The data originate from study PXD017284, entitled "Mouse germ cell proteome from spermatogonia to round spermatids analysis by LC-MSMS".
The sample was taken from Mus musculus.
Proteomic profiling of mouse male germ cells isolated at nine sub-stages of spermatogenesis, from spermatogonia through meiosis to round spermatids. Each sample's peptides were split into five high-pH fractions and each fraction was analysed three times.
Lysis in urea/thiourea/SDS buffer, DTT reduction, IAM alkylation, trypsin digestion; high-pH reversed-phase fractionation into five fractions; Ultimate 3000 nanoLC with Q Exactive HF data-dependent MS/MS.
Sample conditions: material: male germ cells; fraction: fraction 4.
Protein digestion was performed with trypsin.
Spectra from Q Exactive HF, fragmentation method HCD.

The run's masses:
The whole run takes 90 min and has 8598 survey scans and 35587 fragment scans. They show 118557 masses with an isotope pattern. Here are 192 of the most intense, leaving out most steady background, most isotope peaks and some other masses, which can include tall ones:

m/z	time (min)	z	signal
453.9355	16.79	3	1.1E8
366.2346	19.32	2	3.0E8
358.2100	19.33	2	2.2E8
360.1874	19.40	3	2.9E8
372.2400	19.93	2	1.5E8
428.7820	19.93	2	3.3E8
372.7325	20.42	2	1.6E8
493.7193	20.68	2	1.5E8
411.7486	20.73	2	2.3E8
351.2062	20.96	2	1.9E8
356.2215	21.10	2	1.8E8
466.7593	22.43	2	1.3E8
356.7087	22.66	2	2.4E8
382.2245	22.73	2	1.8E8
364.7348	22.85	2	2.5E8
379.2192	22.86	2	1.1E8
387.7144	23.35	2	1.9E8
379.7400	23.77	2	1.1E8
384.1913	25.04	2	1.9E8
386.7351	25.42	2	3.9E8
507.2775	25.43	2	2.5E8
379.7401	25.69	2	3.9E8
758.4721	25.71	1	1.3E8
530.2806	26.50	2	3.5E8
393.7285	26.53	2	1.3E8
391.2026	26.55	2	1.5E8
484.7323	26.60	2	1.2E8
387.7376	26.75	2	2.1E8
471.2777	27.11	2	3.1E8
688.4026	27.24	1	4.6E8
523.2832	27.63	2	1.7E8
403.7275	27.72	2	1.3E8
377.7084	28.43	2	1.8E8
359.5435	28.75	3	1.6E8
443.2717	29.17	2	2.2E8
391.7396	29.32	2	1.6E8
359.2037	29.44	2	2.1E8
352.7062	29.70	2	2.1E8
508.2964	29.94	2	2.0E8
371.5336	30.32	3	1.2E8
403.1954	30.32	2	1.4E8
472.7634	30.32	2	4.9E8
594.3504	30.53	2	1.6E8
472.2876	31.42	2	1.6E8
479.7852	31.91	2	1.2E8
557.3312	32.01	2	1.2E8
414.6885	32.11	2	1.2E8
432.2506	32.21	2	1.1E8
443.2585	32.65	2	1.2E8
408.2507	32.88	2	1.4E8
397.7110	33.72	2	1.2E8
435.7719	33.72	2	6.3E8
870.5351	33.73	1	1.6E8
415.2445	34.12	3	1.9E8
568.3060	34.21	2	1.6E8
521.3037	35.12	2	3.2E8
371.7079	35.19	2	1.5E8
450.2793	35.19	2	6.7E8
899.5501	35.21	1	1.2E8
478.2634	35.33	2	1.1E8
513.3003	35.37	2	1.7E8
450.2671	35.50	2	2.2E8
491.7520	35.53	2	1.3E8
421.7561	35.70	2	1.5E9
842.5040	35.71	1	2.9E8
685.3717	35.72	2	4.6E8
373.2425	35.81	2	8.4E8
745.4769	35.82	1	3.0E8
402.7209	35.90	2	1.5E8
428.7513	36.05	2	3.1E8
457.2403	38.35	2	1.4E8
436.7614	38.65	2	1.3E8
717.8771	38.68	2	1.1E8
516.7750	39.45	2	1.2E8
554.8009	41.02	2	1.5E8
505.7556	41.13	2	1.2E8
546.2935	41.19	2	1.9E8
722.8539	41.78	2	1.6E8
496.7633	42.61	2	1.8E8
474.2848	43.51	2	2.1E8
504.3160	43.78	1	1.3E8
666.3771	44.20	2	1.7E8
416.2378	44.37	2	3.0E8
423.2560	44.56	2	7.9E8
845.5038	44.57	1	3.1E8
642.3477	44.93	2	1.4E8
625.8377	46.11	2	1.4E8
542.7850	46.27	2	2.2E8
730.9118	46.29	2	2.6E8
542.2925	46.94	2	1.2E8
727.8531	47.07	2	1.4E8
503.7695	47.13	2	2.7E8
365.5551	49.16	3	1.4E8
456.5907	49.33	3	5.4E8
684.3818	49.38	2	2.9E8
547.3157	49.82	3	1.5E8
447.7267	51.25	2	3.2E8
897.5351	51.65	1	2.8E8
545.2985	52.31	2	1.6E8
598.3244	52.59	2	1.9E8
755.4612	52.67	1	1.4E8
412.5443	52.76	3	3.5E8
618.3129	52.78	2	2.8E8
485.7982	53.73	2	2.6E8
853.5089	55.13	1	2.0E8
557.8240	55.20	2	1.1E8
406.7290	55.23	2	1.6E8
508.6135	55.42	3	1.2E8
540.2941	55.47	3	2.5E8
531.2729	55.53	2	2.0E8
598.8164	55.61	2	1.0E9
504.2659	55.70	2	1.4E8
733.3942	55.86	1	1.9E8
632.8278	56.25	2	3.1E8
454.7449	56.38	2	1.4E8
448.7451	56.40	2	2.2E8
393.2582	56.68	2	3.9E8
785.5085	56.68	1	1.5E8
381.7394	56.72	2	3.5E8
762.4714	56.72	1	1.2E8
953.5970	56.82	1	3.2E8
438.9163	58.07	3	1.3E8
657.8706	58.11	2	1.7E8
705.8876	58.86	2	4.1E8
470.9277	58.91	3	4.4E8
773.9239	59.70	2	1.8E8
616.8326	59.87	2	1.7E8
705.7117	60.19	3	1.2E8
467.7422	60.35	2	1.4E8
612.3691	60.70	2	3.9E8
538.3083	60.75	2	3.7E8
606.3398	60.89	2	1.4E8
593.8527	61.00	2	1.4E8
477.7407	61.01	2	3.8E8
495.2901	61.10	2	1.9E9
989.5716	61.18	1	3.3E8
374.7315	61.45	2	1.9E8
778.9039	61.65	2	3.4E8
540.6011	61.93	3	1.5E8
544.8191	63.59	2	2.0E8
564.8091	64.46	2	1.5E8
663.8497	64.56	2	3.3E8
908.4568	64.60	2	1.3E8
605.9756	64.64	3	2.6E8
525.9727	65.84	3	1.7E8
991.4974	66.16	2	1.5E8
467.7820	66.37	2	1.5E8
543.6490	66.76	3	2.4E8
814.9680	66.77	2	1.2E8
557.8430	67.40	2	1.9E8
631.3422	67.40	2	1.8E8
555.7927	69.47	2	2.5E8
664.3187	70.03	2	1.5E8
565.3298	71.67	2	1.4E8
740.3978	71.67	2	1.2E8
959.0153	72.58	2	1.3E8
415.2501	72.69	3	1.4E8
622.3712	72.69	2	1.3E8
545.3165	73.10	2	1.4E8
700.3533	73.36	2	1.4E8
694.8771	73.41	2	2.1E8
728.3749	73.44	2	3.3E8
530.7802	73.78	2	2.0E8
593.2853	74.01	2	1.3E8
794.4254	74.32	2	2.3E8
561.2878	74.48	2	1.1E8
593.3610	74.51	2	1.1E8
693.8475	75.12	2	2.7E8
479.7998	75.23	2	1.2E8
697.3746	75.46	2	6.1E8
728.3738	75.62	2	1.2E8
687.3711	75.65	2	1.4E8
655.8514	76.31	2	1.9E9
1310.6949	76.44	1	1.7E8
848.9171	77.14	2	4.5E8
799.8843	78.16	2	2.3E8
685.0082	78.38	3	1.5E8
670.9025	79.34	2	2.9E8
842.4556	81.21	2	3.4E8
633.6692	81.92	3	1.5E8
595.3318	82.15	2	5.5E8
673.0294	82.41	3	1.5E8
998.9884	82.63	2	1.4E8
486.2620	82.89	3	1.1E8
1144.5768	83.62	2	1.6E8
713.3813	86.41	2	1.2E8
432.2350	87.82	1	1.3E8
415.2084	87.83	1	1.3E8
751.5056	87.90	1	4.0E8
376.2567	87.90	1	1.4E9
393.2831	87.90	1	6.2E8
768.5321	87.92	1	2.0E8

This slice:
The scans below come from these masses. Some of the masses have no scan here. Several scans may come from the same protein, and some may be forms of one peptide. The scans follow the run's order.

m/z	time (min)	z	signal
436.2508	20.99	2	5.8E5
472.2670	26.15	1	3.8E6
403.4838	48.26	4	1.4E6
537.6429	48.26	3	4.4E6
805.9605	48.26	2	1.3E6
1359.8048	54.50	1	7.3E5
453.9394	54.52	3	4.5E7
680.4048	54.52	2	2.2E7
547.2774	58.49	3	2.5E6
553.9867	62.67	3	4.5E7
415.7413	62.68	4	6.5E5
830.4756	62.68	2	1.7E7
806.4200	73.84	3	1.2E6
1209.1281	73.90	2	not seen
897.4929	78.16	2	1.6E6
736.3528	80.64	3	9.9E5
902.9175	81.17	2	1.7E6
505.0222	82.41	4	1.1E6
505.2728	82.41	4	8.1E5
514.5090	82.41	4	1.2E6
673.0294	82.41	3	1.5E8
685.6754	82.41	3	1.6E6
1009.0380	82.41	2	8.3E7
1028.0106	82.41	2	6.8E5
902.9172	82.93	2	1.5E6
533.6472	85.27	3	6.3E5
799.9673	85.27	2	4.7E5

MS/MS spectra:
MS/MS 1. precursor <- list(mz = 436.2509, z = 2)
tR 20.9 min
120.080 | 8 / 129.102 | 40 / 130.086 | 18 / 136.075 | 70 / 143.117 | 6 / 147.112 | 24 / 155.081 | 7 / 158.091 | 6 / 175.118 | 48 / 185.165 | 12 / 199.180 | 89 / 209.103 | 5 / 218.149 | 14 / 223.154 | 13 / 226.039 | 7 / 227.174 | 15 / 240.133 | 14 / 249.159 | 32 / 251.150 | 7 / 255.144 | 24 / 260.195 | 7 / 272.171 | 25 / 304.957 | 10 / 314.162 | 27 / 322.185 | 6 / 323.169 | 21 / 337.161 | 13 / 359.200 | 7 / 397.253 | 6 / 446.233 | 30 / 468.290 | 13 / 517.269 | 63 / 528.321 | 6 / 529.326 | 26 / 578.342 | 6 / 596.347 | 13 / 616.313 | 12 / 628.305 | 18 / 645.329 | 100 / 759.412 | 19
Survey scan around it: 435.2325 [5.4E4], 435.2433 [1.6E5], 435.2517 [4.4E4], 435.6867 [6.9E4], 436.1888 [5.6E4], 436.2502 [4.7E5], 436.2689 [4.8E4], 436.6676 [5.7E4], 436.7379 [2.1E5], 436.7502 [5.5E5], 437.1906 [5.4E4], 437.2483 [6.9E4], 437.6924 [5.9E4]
Annotation:
175.118: y1 +R
272.171: y2 +P
359.200: y3 +S
446.233: y4 +S
517.269: y5 +A
645.329: y6 +Q
323.169: y6^2+
227.174: b2 +LL
158.091: y1-NH3
255.144: y2-NH3
628.305: y6-NH3
314.162: y6-H2O^2+
199.180: a2
Possible identities:
1. LLQASSPR [99%]
Protein: TATA box-binding protein-associated factor RNA polymerase I subunit C (Taf1c, Q6PDZ2)
Probable co-eluting peptide: LYQAHLK (2+, m/z 436.75): y1 147.112, y2 260.195, y3 397.253, y4 468.290, y5 596.347, y6 759.412

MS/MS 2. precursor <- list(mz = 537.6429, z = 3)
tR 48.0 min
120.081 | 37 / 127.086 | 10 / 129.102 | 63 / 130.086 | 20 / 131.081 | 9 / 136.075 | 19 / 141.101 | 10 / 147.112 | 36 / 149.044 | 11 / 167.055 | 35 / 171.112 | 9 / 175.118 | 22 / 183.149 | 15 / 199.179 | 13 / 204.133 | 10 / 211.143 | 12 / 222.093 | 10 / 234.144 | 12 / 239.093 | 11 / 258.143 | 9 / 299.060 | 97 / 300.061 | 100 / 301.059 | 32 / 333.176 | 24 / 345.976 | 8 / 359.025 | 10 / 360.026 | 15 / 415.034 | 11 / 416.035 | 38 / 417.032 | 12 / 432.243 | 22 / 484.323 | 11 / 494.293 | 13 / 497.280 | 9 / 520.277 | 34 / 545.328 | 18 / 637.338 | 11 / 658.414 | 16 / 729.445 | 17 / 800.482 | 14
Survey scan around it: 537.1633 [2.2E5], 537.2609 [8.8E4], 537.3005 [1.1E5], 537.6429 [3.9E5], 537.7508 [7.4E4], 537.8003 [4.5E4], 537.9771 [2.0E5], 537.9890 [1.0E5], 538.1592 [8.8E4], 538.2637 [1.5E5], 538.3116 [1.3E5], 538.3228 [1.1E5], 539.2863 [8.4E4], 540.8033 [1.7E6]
Annotation:
147.112: y1 +K
333.176: y3 +GE
432.243: y4 +V
545.328: y5 +L
658.414: y6 +L
729.445: y7 +A
800.482: y8 +A
497.280: b4
129.102: y1-H2O
130.086: y1-NH3
258.143: y2-H2O
Possible identities:
1. KRPN(+0.98)GVSAAALLVGEK [95%]
Protein: Splicing factor C9orf78 homolog (Q3TQI7)

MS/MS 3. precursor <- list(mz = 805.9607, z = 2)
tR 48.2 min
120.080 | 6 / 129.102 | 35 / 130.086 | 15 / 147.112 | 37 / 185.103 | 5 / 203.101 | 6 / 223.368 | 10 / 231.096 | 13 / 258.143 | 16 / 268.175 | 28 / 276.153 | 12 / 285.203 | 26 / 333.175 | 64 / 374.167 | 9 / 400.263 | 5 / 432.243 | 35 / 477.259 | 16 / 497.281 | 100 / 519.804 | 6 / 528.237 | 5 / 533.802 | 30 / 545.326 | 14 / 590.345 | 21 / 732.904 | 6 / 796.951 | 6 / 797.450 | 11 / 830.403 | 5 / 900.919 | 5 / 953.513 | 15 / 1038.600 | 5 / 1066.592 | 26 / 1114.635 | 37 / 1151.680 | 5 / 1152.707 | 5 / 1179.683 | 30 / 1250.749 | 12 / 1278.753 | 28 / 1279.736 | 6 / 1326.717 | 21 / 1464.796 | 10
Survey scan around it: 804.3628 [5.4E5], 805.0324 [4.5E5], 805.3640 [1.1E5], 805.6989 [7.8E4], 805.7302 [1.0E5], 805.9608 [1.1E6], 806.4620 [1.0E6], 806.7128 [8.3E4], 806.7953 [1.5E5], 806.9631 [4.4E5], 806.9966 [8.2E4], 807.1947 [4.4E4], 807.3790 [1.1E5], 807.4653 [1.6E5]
The same neutral mass as scan 2, at another charge and at about the same time. Shared peaks include that scan's b4, y1, y3, y4 and y5.
Annotation:
147.112: y1 +K
276.153: y2 +E
333.175: y3 +G
432.243: y4 +V
545.326: y5 +L
1114.635: y12
1326.717: y14 +PN(+0.98)
285.203: b2 +KR
497.281: b4 +PN(+0.98)
953.513: b10
477.259: b10^2+
1066.592: b11 +L
533.802: b11^2+
1179.683: b12 +L
590.345: b12^2+
1278.753: b13 +V
1464.796: b15 +GE
732.904: b15^2+
129.102: y1-H2O
130.086: y1-NH3
258.143: y2-H2O
268.175: b2-NH3
1038.600: a11
1151.680: a12
1250.749: a13
796.951: parent-H2O^2+
797.450: parent-NH3^2+
Possible identities:
1. KRPN(+0.98)GVSAAALLVGEK [98%]
Protein: Splicing factor C9orf78 homolog (Q3TQI7)

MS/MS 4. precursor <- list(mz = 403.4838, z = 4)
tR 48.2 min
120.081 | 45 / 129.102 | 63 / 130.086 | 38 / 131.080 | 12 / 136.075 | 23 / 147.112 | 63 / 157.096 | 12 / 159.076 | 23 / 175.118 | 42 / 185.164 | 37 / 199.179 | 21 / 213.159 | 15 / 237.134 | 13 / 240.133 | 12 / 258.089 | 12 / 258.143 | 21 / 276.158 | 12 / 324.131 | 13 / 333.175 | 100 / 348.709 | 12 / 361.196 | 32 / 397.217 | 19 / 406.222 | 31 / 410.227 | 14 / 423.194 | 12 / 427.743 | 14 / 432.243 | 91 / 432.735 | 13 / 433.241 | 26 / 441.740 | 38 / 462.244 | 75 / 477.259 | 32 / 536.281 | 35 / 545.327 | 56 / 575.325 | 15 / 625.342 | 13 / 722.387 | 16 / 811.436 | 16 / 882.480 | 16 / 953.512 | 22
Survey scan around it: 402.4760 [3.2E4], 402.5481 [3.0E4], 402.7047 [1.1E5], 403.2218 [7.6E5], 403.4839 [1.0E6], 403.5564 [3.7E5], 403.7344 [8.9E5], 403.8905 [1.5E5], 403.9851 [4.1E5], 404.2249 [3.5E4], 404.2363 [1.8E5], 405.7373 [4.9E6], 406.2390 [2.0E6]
The same neutral mass as scan 3, at another charge and at about the same time. Shared peaks include that scan's b10, b10^2+, y1, y2, y3, y4 and y5.
Annotation:
147.112: y1 +K
276.158: y2 +E
333.175: y3 +G
432.243: y4 +V
545.327: y5 +L
811.436: b8
406.222: b8^2+
882.480: b9 +A
441.740: b9^2+
953.512: b10 +A
477.259: b10^2+
129.102: y1-H2O
130.086: y1-NH3
258.143: y2-H2O
722.387: b7-H2O
397.217: b8-H2O^2+
432.735: b9-H2O^2+
131.080: int SA-CO
157.096: int GV
159.076: int SA
185.164: int LV-CO
213.159: int LV
Possible identities:
1. KRPN(+0.98)GVSAAALLVGEK [90%]
Protein: Splicing factor C9orf78 homolog (Q3TQI7)

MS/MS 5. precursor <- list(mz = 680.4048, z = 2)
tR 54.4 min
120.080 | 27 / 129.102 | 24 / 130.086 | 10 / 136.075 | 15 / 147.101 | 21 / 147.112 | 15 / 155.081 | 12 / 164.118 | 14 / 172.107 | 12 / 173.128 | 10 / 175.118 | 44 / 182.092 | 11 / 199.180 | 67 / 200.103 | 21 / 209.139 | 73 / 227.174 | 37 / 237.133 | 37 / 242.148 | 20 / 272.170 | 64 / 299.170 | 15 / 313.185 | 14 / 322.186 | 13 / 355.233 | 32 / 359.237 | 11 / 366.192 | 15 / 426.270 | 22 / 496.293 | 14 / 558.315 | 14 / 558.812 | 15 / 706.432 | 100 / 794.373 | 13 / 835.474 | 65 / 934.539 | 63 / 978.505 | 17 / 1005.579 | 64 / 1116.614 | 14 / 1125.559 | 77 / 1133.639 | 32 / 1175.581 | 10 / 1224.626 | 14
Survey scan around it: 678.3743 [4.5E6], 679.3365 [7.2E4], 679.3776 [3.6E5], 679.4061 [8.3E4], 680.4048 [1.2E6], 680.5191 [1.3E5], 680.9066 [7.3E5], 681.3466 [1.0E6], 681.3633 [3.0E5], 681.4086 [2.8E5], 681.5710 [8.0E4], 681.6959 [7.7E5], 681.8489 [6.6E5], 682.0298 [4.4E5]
Annotation:
175.118: y1 +R
359.237: y3 +LA
496.293: y4 +H
706.432: y6 +PI
835.474: y7 +E
934.539: y8 +V
1005.579: y9 +A
1133.639: y10 +Q
227.174: b2 +LL
355.233: b3 +Q
426.270: b4 +A
1116.614: y10-NH3
558.315: y10-H2O^2+
558.812: y10-NH3^2+
199.180: a2
172.107: int QA-CO
200.103: int QA
242.148: int LQ
299.170: int QAV
313.185: int LQA
322.186: int HLA
Possible identities:
1. LLQAVEPIHLAR [99%]
Protein: 26S proteasome non-ATPase regulatory subunit 5 (Psmd5, Q8BJY1)

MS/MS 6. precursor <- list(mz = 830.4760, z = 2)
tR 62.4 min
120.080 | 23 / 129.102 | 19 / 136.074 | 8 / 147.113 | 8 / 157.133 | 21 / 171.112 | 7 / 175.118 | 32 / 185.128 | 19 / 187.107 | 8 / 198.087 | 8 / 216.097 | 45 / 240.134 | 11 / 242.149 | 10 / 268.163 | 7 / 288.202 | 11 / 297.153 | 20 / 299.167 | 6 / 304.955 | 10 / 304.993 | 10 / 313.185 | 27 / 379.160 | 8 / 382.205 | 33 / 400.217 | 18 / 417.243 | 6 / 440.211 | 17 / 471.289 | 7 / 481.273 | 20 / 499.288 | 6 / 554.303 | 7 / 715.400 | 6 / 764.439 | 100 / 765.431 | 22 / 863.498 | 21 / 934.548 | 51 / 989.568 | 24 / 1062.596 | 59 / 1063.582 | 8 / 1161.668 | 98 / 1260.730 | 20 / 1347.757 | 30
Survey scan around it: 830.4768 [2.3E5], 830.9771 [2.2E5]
Annotation:
175.118: y1 +R
288.202: y2 +L
417.243: y3 +E
554.303: y4 +H
764.439: y6 +PL
863.498: y7 +V
934.548: y8 +A
1062.596: y9 +Q
1161.668: y10 +V
1260.730: y11 +V
1347.757: y12 +S
185.128: b2 +AL
313.185: b3 +Q
400.217: b4 +S
499.288: b5 +V
382.205: b4-H2O
481.273: b5-H2O
157.133: a2
471.289: a5
171.112: int AV
187.107: int SV
198.087: int QS-H2O
216.097: int QS
242.149: int LQ
268.163: int AVP
299.167: int VQA
Possible identities:
1. ALQSVVQAVPLHELR [99%]
Protein: 26S proteasome non-ATPase regulatory subunit 5 (Psmd5, Q8BJY1)

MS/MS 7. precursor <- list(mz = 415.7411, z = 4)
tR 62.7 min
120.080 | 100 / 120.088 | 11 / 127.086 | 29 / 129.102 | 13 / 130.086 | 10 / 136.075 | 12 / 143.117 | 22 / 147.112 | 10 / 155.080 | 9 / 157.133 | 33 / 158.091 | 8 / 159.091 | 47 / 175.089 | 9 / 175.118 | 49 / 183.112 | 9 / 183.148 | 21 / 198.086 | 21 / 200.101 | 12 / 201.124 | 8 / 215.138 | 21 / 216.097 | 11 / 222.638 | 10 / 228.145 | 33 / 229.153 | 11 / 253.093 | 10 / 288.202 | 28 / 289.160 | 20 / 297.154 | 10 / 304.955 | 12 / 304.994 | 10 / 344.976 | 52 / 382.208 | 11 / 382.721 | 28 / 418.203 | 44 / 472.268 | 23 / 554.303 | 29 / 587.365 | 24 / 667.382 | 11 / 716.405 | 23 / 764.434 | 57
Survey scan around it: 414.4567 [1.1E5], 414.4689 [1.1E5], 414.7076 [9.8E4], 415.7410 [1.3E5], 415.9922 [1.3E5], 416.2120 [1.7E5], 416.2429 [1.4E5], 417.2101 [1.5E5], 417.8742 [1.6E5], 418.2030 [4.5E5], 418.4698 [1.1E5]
Same neutral mass as scan 6, in a different charge state and at about the same time. The peaks in common include that scan's y1, y2, y4 and y6.
Annotation:
175.118: y1 +R
288.202: y2 +L
554.303: y4 +HE
667.382: y5 +L
764.434: y6 +P
382.721: y6^2+
158.091: y1-NH3
382.208: b4-H2O
157.133: a2
Possible identities:
1. ALQSVVQAVPLHELR [90%]
Protein: 26S proteasome non-ATPase regulatory subunit 5 (Psmd5, Q8BJY1)

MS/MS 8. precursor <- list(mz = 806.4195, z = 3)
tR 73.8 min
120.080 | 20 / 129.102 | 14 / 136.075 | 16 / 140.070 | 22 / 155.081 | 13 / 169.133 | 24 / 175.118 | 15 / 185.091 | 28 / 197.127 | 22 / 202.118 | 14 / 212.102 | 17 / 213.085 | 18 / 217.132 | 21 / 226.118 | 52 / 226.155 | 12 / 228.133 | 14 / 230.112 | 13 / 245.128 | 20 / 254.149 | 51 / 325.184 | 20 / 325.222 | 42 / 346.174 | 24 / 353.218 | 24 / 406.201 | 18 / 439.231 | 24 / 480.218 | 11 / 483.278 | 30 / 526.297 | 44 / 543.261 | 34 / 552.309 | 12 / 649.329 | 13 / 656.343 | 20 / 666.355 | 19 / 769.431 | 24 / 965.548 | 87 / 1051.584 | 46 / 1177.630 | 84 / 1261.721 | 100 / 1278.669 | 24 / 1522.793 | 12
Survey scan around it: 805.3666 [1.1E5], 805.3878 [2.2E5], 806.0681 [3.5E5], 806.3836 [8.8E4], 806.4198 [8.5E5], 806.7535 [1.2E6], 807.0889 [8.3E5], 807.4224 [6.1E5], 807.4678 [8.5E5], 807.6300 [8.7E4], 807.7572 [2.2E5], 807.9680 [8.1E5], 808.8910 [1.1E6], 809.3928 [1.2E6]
Annotation:
175.118: y1 +R
406.201: y4 +SSG
543.261: y5 +H
656.343: y6 +L
769.431: y7 +L
965.548: y9 +PV
483.278: y9^2+
1177.630: y11 +PD
1278.669: y12 +T
1522.793: y14 +PF
230.112: b2 +QT
212.102: b2-H2O
213.085: b2-NH3
202.118: a2
325.184: int PQV
346.174: int PFT
439.231: int PQVN
552.309: int PQVNI
666.355: int PQVNIN
120.080: Imm-F
Possible identities:
1. QTPQVNINPFTPDPVLLHSSGR [90%]
Protein: Wee1-like protein kinase (Wee1, P47810)

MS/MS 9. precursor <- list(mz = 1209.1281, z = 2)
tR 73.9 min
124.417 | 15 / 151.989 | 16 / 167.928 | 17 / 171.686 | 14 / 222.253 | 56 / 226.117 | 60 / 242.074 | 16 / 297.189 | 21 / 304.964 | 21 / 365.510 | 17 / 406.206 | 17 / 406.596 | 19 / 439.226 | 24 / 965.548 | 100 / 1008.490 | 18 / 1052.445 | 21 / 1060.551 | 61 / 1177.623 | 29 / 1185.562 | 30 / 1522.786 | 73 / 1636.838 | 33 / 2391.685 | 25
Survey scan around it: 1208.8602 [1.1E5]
The same neutral mass as scan 8, in a different charge state and at about the same time. Recurring here: that scan's y4, y9, y11 and y14.
Annotation:
406.206: y4
965.548: y9
1177.623: y11 +PD
1522.786: y14 +PFT
1636.838: y15 +N
439.226: int PQVN
Possible identities:
1. QTPQVNINPFTPDPVLLHSSGR [60%]
2. anything else [40%]
Protein: Wee1-like protein kinase (Wee1, P47810), if the peptide is right

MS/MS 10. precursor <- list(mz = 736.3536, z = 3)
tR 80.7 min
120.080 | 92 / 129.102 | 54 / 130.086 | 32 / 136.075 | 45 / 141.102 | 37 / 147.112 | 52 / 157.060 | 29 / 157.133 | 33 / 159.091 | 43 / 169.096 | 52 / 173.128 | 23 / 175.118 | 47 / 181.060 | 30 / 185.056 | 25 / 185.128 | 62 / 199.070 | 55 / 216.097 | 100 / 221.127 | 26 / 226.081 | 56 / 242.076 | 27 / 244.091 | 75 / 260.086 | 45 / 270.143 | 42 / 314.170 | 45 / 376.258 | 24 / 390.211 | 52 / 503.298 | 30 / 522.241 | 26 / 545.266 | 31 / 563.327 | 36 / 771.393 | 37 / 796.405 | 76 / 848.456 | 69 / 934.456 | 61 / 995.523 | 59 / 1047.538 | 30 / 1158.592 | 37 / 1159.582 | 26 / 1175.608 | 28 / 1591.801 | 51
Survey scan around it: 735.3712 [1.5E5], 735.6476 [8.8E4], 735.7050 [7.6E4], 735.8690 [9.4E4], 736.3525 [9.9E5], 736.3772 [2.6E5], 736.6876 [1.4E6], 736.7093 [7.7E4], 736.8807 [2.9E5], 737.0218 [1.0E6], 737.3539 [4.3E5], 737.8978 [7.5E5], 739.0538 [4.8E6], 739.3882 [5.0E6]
Annotation:
147.112: y1 +K
390.211: y3 +GW
503.298: y4 +I
771.393: y6 +HM
934.456: y7 +Y
1047.538: y8 +I
1175.608: y9 +Q
1591.801: y13
796.405: y13^2+
244.091: b2 +NE
129.102: y1-H2O
130.086: y1-NH3
226.081: b2-H2O
216.097: a2
141.102: int PA-CO
169.096: int PA
242.076: int DGS-H2O
260.086: int DGS
270.143: int PAT
545.266: int PATFQ
120.080: Imm-F
136.075: Imm-Y
159.091: Imm-W
Possible identities:
1. NEDGSIPATFQIYHMIGWK [99%]
Protein: Arginine-hydroxylase NDUFAF5, mitochondrial (Ndufaf5, A2APY7)

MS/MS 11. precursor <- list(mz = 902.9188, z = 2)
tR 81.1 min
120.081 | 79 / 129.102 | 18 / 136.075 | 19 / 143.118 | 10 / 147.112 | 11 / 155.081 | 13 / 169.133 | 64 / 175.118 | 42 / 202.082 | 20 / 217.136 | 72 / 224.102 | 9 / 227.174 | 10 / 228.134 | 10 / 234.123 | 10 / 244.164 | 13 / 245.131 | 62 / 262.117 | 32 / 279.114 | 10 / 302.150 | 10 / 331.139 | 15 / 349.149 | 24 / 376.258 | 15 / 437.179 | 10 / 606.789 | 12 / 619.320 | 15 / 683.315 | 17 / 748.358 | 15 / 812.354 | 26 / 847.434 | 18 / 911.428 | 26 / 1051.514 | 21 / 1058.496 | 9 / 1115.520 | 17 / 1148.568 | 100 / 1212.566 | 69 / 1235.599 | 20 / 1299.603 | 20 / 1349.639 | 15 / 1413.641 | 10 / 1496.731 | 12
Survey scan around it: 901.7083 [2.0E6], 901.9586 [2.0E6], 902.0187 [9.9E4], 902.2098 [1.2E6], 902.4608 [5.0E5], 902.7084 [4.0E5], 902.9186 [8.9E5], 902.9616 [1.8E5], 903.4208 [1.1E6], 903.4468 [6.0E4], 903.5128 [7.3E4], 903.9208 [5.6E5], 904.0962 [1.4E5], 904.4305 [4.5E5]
Annotation:
175.118: y1 +R
437.179: y3 +M(+15.99)D
683.315: y5 +FV
812.354: y6 +E
911.428: y7 +V
1058.496: y8 +F
1115.520: y9 +G
1212.566: y10 +P
606.789: y10^2+
1299.603: y11 +S
1413.641: y12 +N
245.131: b2 +LM
619.320: y5-CH4SO
748.358: y6-CH4SO
1051.514: y9-CH4SO
1148.568: y10-CH4SO
1235.599: y11-CH4SO
1349.639: y12-CH4SO
217.136: a2
155.081: int PG
202.082: int NS
234.123: int FN-CO
262.117: int FN
279.114: int MF
302.150: int PGF
331.139: int FNS-H2O
349.149: int FNS
120.081: Imm-F
Possible identities:
1. LMFNSPGFVEFVM(+15.99)DR [99%]
Protein: 26S proteasome non-ATPase regulatory subunit 5 (Psmd5, Q8BJY1)

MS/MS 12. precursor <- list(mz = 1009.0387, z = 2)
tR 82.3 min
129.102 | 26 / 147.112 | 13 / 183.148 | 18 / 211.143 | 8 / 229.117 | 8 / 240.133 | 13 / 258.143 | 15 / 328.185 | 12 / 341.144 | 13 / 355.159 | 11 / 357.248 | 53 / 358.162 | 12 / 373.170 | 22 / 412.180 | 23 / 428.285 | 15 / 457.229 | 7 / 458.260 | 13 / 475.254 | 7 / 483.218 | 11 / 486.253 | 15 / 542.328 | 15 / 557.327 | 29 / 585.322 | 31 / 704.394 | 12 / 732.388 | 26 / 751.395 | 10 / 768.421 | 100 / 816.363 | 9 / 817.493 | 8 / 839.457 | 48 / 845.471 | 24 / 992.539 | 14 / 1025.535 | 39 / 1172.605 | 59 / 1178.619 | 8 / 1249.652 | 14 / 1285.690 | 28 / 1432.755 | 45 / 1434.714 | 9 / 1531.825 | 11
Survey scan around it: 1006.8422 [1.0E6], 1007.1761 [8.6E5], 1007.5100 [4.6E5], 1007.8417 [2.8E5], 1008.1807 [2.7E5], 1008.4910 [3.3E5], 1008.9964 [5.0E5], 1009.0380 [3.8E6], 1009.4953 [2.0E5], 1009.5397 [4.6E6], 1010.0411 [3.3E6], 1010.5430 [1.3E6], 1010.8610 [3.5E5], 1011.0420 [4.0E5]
Annotation:
147.112: y1 +K
357.248: y3 +PL
428.285: y4 +A
542.328: y5 +N
768.421: y7 +PE
839.457: y8 +A
1025.535: y9 +W
1172.605: y10 +F
1285.690: y11 +I
1432.755: y12 +F
1531.825: y13 +V
258.143: b2 +KE
373.170: b3 +D
486.253: b4 +L
585.322: b5 +V
732.388: b6 +F
845.471: b7 +I
992.539: b8 +F
1178.619: b9 +W
1249.652: b10 +A
129.102: y1-H2O
751.395: y7-NH3
240.133: b2-H2O
355.159: b3-H2O
458.260: a4
557.327: a5
704.394: a6
183.148: int PL-CO
211.143: int PL
229.117: int DL
328.185: int DLV
341.144: int PEN
358.162: int EDL
412.180: int APEN
457.229: int EDLV
475.254: int DLVF
Possible identities:
1. KEDLVFIFWAPENAPLK [99%]
Protein: Cofilin-1 (Cfl1, P18760)

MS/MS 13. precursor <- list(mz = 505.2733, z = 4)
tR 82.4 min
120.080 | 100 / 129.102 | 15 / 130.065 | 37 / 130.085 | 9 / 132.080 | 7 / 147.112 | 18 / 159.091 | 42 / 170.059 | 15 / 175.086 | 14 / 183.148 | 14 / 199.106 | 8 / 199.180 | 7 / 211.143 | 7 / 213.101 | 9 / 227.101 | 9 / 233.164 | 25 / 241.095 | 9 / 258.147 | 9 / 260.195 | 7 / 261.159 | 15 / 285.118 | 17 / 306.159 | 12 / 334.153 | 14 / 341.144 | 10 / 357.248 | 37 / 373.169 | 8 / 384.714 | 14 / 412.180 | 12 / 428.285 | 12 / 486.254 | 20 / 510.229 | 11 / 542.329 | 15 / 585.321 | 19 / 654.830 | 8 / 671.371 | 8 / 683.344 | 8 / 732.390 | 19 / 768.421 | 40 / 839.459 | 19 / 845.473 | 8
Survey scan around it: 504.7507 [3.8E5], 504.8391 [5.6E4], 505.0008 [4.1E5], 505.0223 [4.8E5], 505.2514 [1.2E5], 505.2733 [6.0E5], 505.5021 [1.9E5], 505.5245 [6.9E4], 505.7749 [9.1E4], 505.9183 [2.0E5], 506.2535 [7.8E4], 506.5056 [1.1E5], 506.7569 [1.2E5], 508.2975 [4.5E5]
Annotation:
147.112: y1 +K
260.195: y2 +L
357.248: y3 +P
428.285: y4 +A
542.329: y5 +N
671.371: y6 +E
768.421: y7 +P
384.714: y7^2+
839.459: y8 +A
258.147: b2 +KE
373.169: b3 +D
486.254: b4 +L
585.321: b5 +V
732.390: b6 +F
845.473: b7 +I
129.102: y1-H2O
130.085: y1-NH3
183.148: int PL-CO
199.106: int PE-CO
211.143: int PL
227.101: int PE
233.164: int FI-CO
261.159: int FI
306.159: int FW-CO
334.153: int FW
341.144: int PEN
412.180: int APEN
120.080: Imm-F
159.091: Imm-W
Possible identities:
1. KEDLVFIFWAPENAPLK selected as M+1 [99%]
Protein: Cofilin-1 (Cfl1, P18760)

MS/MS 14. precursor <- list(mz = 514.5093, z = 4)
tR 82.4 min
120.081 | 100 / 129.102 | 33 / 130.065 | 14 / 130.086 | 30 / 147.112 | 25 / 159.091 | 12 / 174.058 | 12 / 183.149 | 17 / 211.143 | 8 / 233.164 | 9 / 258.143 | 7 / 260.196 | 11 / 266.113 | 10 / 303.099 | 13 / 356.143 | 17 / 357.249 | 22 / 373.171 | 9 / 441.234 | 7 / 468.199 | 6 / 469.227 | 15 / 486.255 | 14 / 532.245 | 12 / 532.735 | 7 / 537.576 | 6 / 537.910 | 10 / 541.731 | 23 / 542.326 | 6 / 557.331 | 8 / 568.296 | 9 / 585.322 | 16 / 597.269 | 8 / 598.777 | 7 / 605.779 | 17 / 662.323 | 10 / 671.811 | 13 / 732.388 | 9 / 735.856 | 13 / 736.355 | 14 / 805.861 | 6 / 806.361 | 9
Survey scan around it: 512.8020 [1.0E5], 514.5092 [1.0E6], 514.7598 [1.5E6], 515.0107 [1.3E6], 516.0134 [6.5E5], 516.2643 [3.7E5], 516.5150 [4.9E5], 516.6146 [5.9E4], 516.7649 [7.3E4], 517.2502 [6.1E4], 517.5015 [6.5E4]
Compared with scan 12, this peptide measures about 37.95 Da heavier. The peaks in common include scan 12's b2, b3, b4, b5, b6, y1, y3 and y5. Shifted by that mass: that scan's y7 to 806.361.
Annotation:
147.112: y1 +K
260.196: y2 +L
357.249: y3 +P
542.326: y5 +NA
806.361: y7 +PE(+37.95)
532.245: y9^2+ +WA
605.779: y10^2+ +F
662.323: y11^2+ +I
735.856: y12^2+ +F
258.143: b2 +KE
373.171: b3 +D
486.255: b4 +L
585.322: b5 +V
732.388: b6 +F
129.102: y1-H2O
130.086: y1-NH3
597.269: y10-NH3^2+
356.143: b3-NH3
469.227: b4-NH3
568.296: b5-NH3
805.861: b13-NH3^2+
557.331: a5
183.149: int PL-CO
211.143: int PL
120.081: Imm-F
159.091: Imm-W
736.355: y12^2+ isotope
Possible identities:
1. KEDLVFIFWAPENAPLK plus a calcium ion in place of two protons (+37.947 Da), site not determined [90%]
Protein: Cofilin-1 (Cfl1, P18760)

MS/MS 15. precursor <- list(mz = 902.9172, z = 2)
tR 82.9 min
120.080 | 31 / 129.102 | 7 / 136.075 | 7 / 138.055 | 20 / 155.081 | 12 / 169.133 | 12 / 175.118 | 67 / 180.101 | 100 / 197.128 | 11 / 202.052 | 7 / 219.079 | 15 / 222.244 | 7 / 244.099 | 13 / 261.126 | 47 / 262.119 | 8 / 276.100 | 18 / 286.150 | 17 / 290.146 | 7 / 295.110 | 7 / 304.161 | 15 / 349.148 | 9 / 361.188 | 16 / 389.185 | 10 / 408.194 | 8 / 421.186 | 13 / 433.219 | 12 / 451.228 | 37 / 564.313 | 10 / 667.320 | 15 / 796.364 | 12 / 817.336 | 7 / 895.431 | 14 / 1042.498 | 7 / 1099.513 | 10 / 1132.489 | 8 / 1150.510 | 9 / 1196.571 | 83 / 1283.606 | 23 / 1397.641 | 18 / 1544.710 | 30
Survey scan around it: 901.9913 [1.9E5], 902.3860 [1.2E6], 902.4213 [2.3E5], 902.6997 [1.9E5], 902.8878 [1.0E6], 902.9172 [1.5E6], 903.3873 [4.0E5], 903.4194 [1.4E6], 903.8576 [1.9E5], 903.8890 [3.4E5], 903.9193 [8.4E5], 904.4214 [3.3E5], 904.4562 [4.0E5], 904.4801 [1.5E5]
Annotation:
175.118: y1 +R
290.146: y2 +D
421.186: y3 +M
667.320: y5 +FV
796.364: y6 +E
895.431: y7 +V
1042.498: y8 +F
1099.513: y9 +G
1196.571: y10 +P
1283.606: y11 +S
1397.641: y12 +N
1544.710: y13 +F
261.126: b2 +LM(+15.99)
408.194: b3 +F
197.128: b2-CH4SO
155.081: int PG
262.119: int FN
295.110: int M(+15.99)F
349.148: int FNS
120.080: Imm-F
Possible identities:
1. LM(+15.99)FNSPGFVEFVMDR [99%]
Protein: 26S proteasome non-ATPase regulatory subunit 5 (Psmd5, Q8BJY1)

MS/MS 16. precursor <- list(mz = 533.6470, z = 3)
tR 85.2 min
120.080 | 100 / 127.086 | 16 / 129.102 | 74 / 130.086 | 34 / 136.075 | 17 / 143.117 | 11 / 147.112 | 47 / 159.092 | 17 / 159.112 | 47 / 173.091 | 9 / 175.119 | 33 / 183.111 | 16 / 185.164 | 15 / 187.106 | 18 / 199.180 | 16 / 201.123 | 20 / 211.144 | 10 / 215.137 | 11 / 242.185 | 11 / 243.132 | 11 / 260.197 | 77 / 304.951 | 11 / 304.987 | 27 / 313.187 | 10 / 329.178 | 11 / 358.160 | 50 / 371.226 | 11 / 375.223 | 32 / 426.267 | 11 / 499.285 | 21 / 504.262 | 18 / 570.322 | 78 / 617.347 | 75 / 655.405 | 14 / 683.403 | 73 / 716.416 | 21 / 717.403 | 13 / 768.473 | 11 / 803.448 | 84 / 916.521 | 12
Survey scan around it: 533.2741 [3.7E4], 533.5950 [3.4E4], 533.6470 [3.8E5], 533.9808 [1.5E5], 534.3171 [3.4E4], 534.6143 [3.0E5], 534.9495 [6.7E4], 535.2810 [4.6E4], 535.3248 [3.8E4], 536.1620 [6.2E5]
Annotation:
147.112: y1 +K
260.197: y2 +L
375.223: y3 +D
504.262: y4 +E
617.347: y5 +L
716.416: y6 +V
803.448: y7 +S
916.521: y8 +L
371.226: b3 +KEL
499.285: b5 +GA
570.322: b6 +A
683.403: b7 +L
129.102: y1-H2O
130.086: y1-NH3
242.185: y2-H2O
159.112: int SV-CO
183.111: int LS-H2O
187.106: int SV
201.123: int LS
215.137: int EL-CO
243.132: int EL
313.187: int LGAA
358.160: int LED
Possible identities:
1. KELGAALLSVLEDLK [99%]
Protein: RNA-binding protein 44 (Rbm44, Q3V089)

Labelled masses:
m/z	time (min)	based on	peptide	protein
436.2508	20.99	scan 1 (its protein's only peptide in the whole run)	LLQASSPR	Taf1c (rests on one peptide)
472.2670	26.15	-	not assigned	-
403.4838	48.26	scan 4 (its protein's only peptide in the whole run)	KRPN(+0.98)GVSAAALLVGEK	Splicing factor C9orf78 homolog (Q3TQI7) (rests on one peptide)
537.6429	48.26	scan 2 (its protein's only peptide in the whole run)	KRPN(+0.98)GVSAAALLVGEK	Splicing factor C9orf78 homolog (Q3TQI7) (rests on one peptide)
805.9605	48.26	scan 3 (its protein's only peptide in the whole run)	KRPN(+0.98)GVSAAALLVGEK	Splicing factor C9orf78 homolog (Q3TQI7) (rests on one peptide)
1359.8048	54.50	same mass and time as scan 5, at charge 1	LLQAVEPIHLAR	Psmd5
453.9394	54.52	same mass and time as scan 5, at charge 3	LLQAVEPIHLAR	Psmd5
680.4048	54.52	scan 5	LLQAVEPIHLAR	Psmd5
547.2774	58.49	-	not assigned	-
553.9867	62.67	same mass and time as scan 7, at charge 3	ALQSVVQAVPLHELR	Psmd5
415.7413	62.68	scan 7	ALQSVVQAVPLHELR	Psmd5
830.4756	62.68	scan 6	ALQSVVQAVPLHELR	Psmd5
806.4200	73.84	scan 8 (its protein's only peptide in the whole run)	QTPQVNINPFTPDPVLLHSSGR	Wee1 (rests on one peptide)
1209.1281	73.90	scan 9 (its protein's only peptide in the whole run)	QTPQVNINPFTPDPVLLHSSGR (uncertain)	Wee1, if the peptide is right (rests on one peptide)
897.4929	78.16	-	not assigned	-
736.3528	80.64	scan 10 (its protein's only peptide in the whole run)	NEDGSIPATFQIYHMIGWK	Ndufaf5 (rests on one peptide)
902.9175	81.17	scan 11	LMFNSPGFVEFVM(+15.99)DR	Psmd5
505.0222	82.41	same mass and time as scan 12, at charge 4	KEDLVFIFWAPENAPLK	Cfl1
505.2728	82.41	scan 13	KEDLVFIFWAPENAPLK selected as M+1	Cfl1
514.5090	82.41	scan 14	KEDLVFIFWAPENAPLK, carrying a calcium ion in place of two protons (+37.947 Da) at an undetermined site	Cfl1
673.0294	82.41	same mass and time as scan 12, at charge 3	KEDLVFIFWAPENAPLK	Cfl1
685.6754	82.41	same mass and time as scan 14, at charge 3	KEDLVFIFWAPENAPLK + a calcium ion in place of two protons (+37.947 Da) (site open)	Cfl1
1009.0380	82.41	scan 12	KEDLVFIFWAPENAPLK	Cfl1
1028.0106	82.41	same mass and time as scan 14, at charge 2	KEDLVFIFWAPENAPLK with a calcium ion in place of two protons (+37.947 Da) (unlocalised)	Cfl1
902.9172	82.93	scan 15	LM(+15.99)FNSPGFVEFVMDR	Psmd5
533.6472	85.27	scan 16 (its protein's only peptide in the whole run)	KELGAALLSVLEDLK	Rbm44 (rests on one peptide)
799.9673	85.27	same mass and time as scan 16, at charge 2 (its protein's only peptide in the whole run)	KELGAALLSVLEDLK	Rbm44 (rests on one peptide)

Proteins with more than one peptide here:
- Scans 5, 6, 7, 11 and 15: 3 peptides of 26S proteasome non-ATPase regulatory subunit 5 (Psmd5, Q8BJY1). These scans cover residues 24-38, 71-82 and 430-444 of its 504 residues.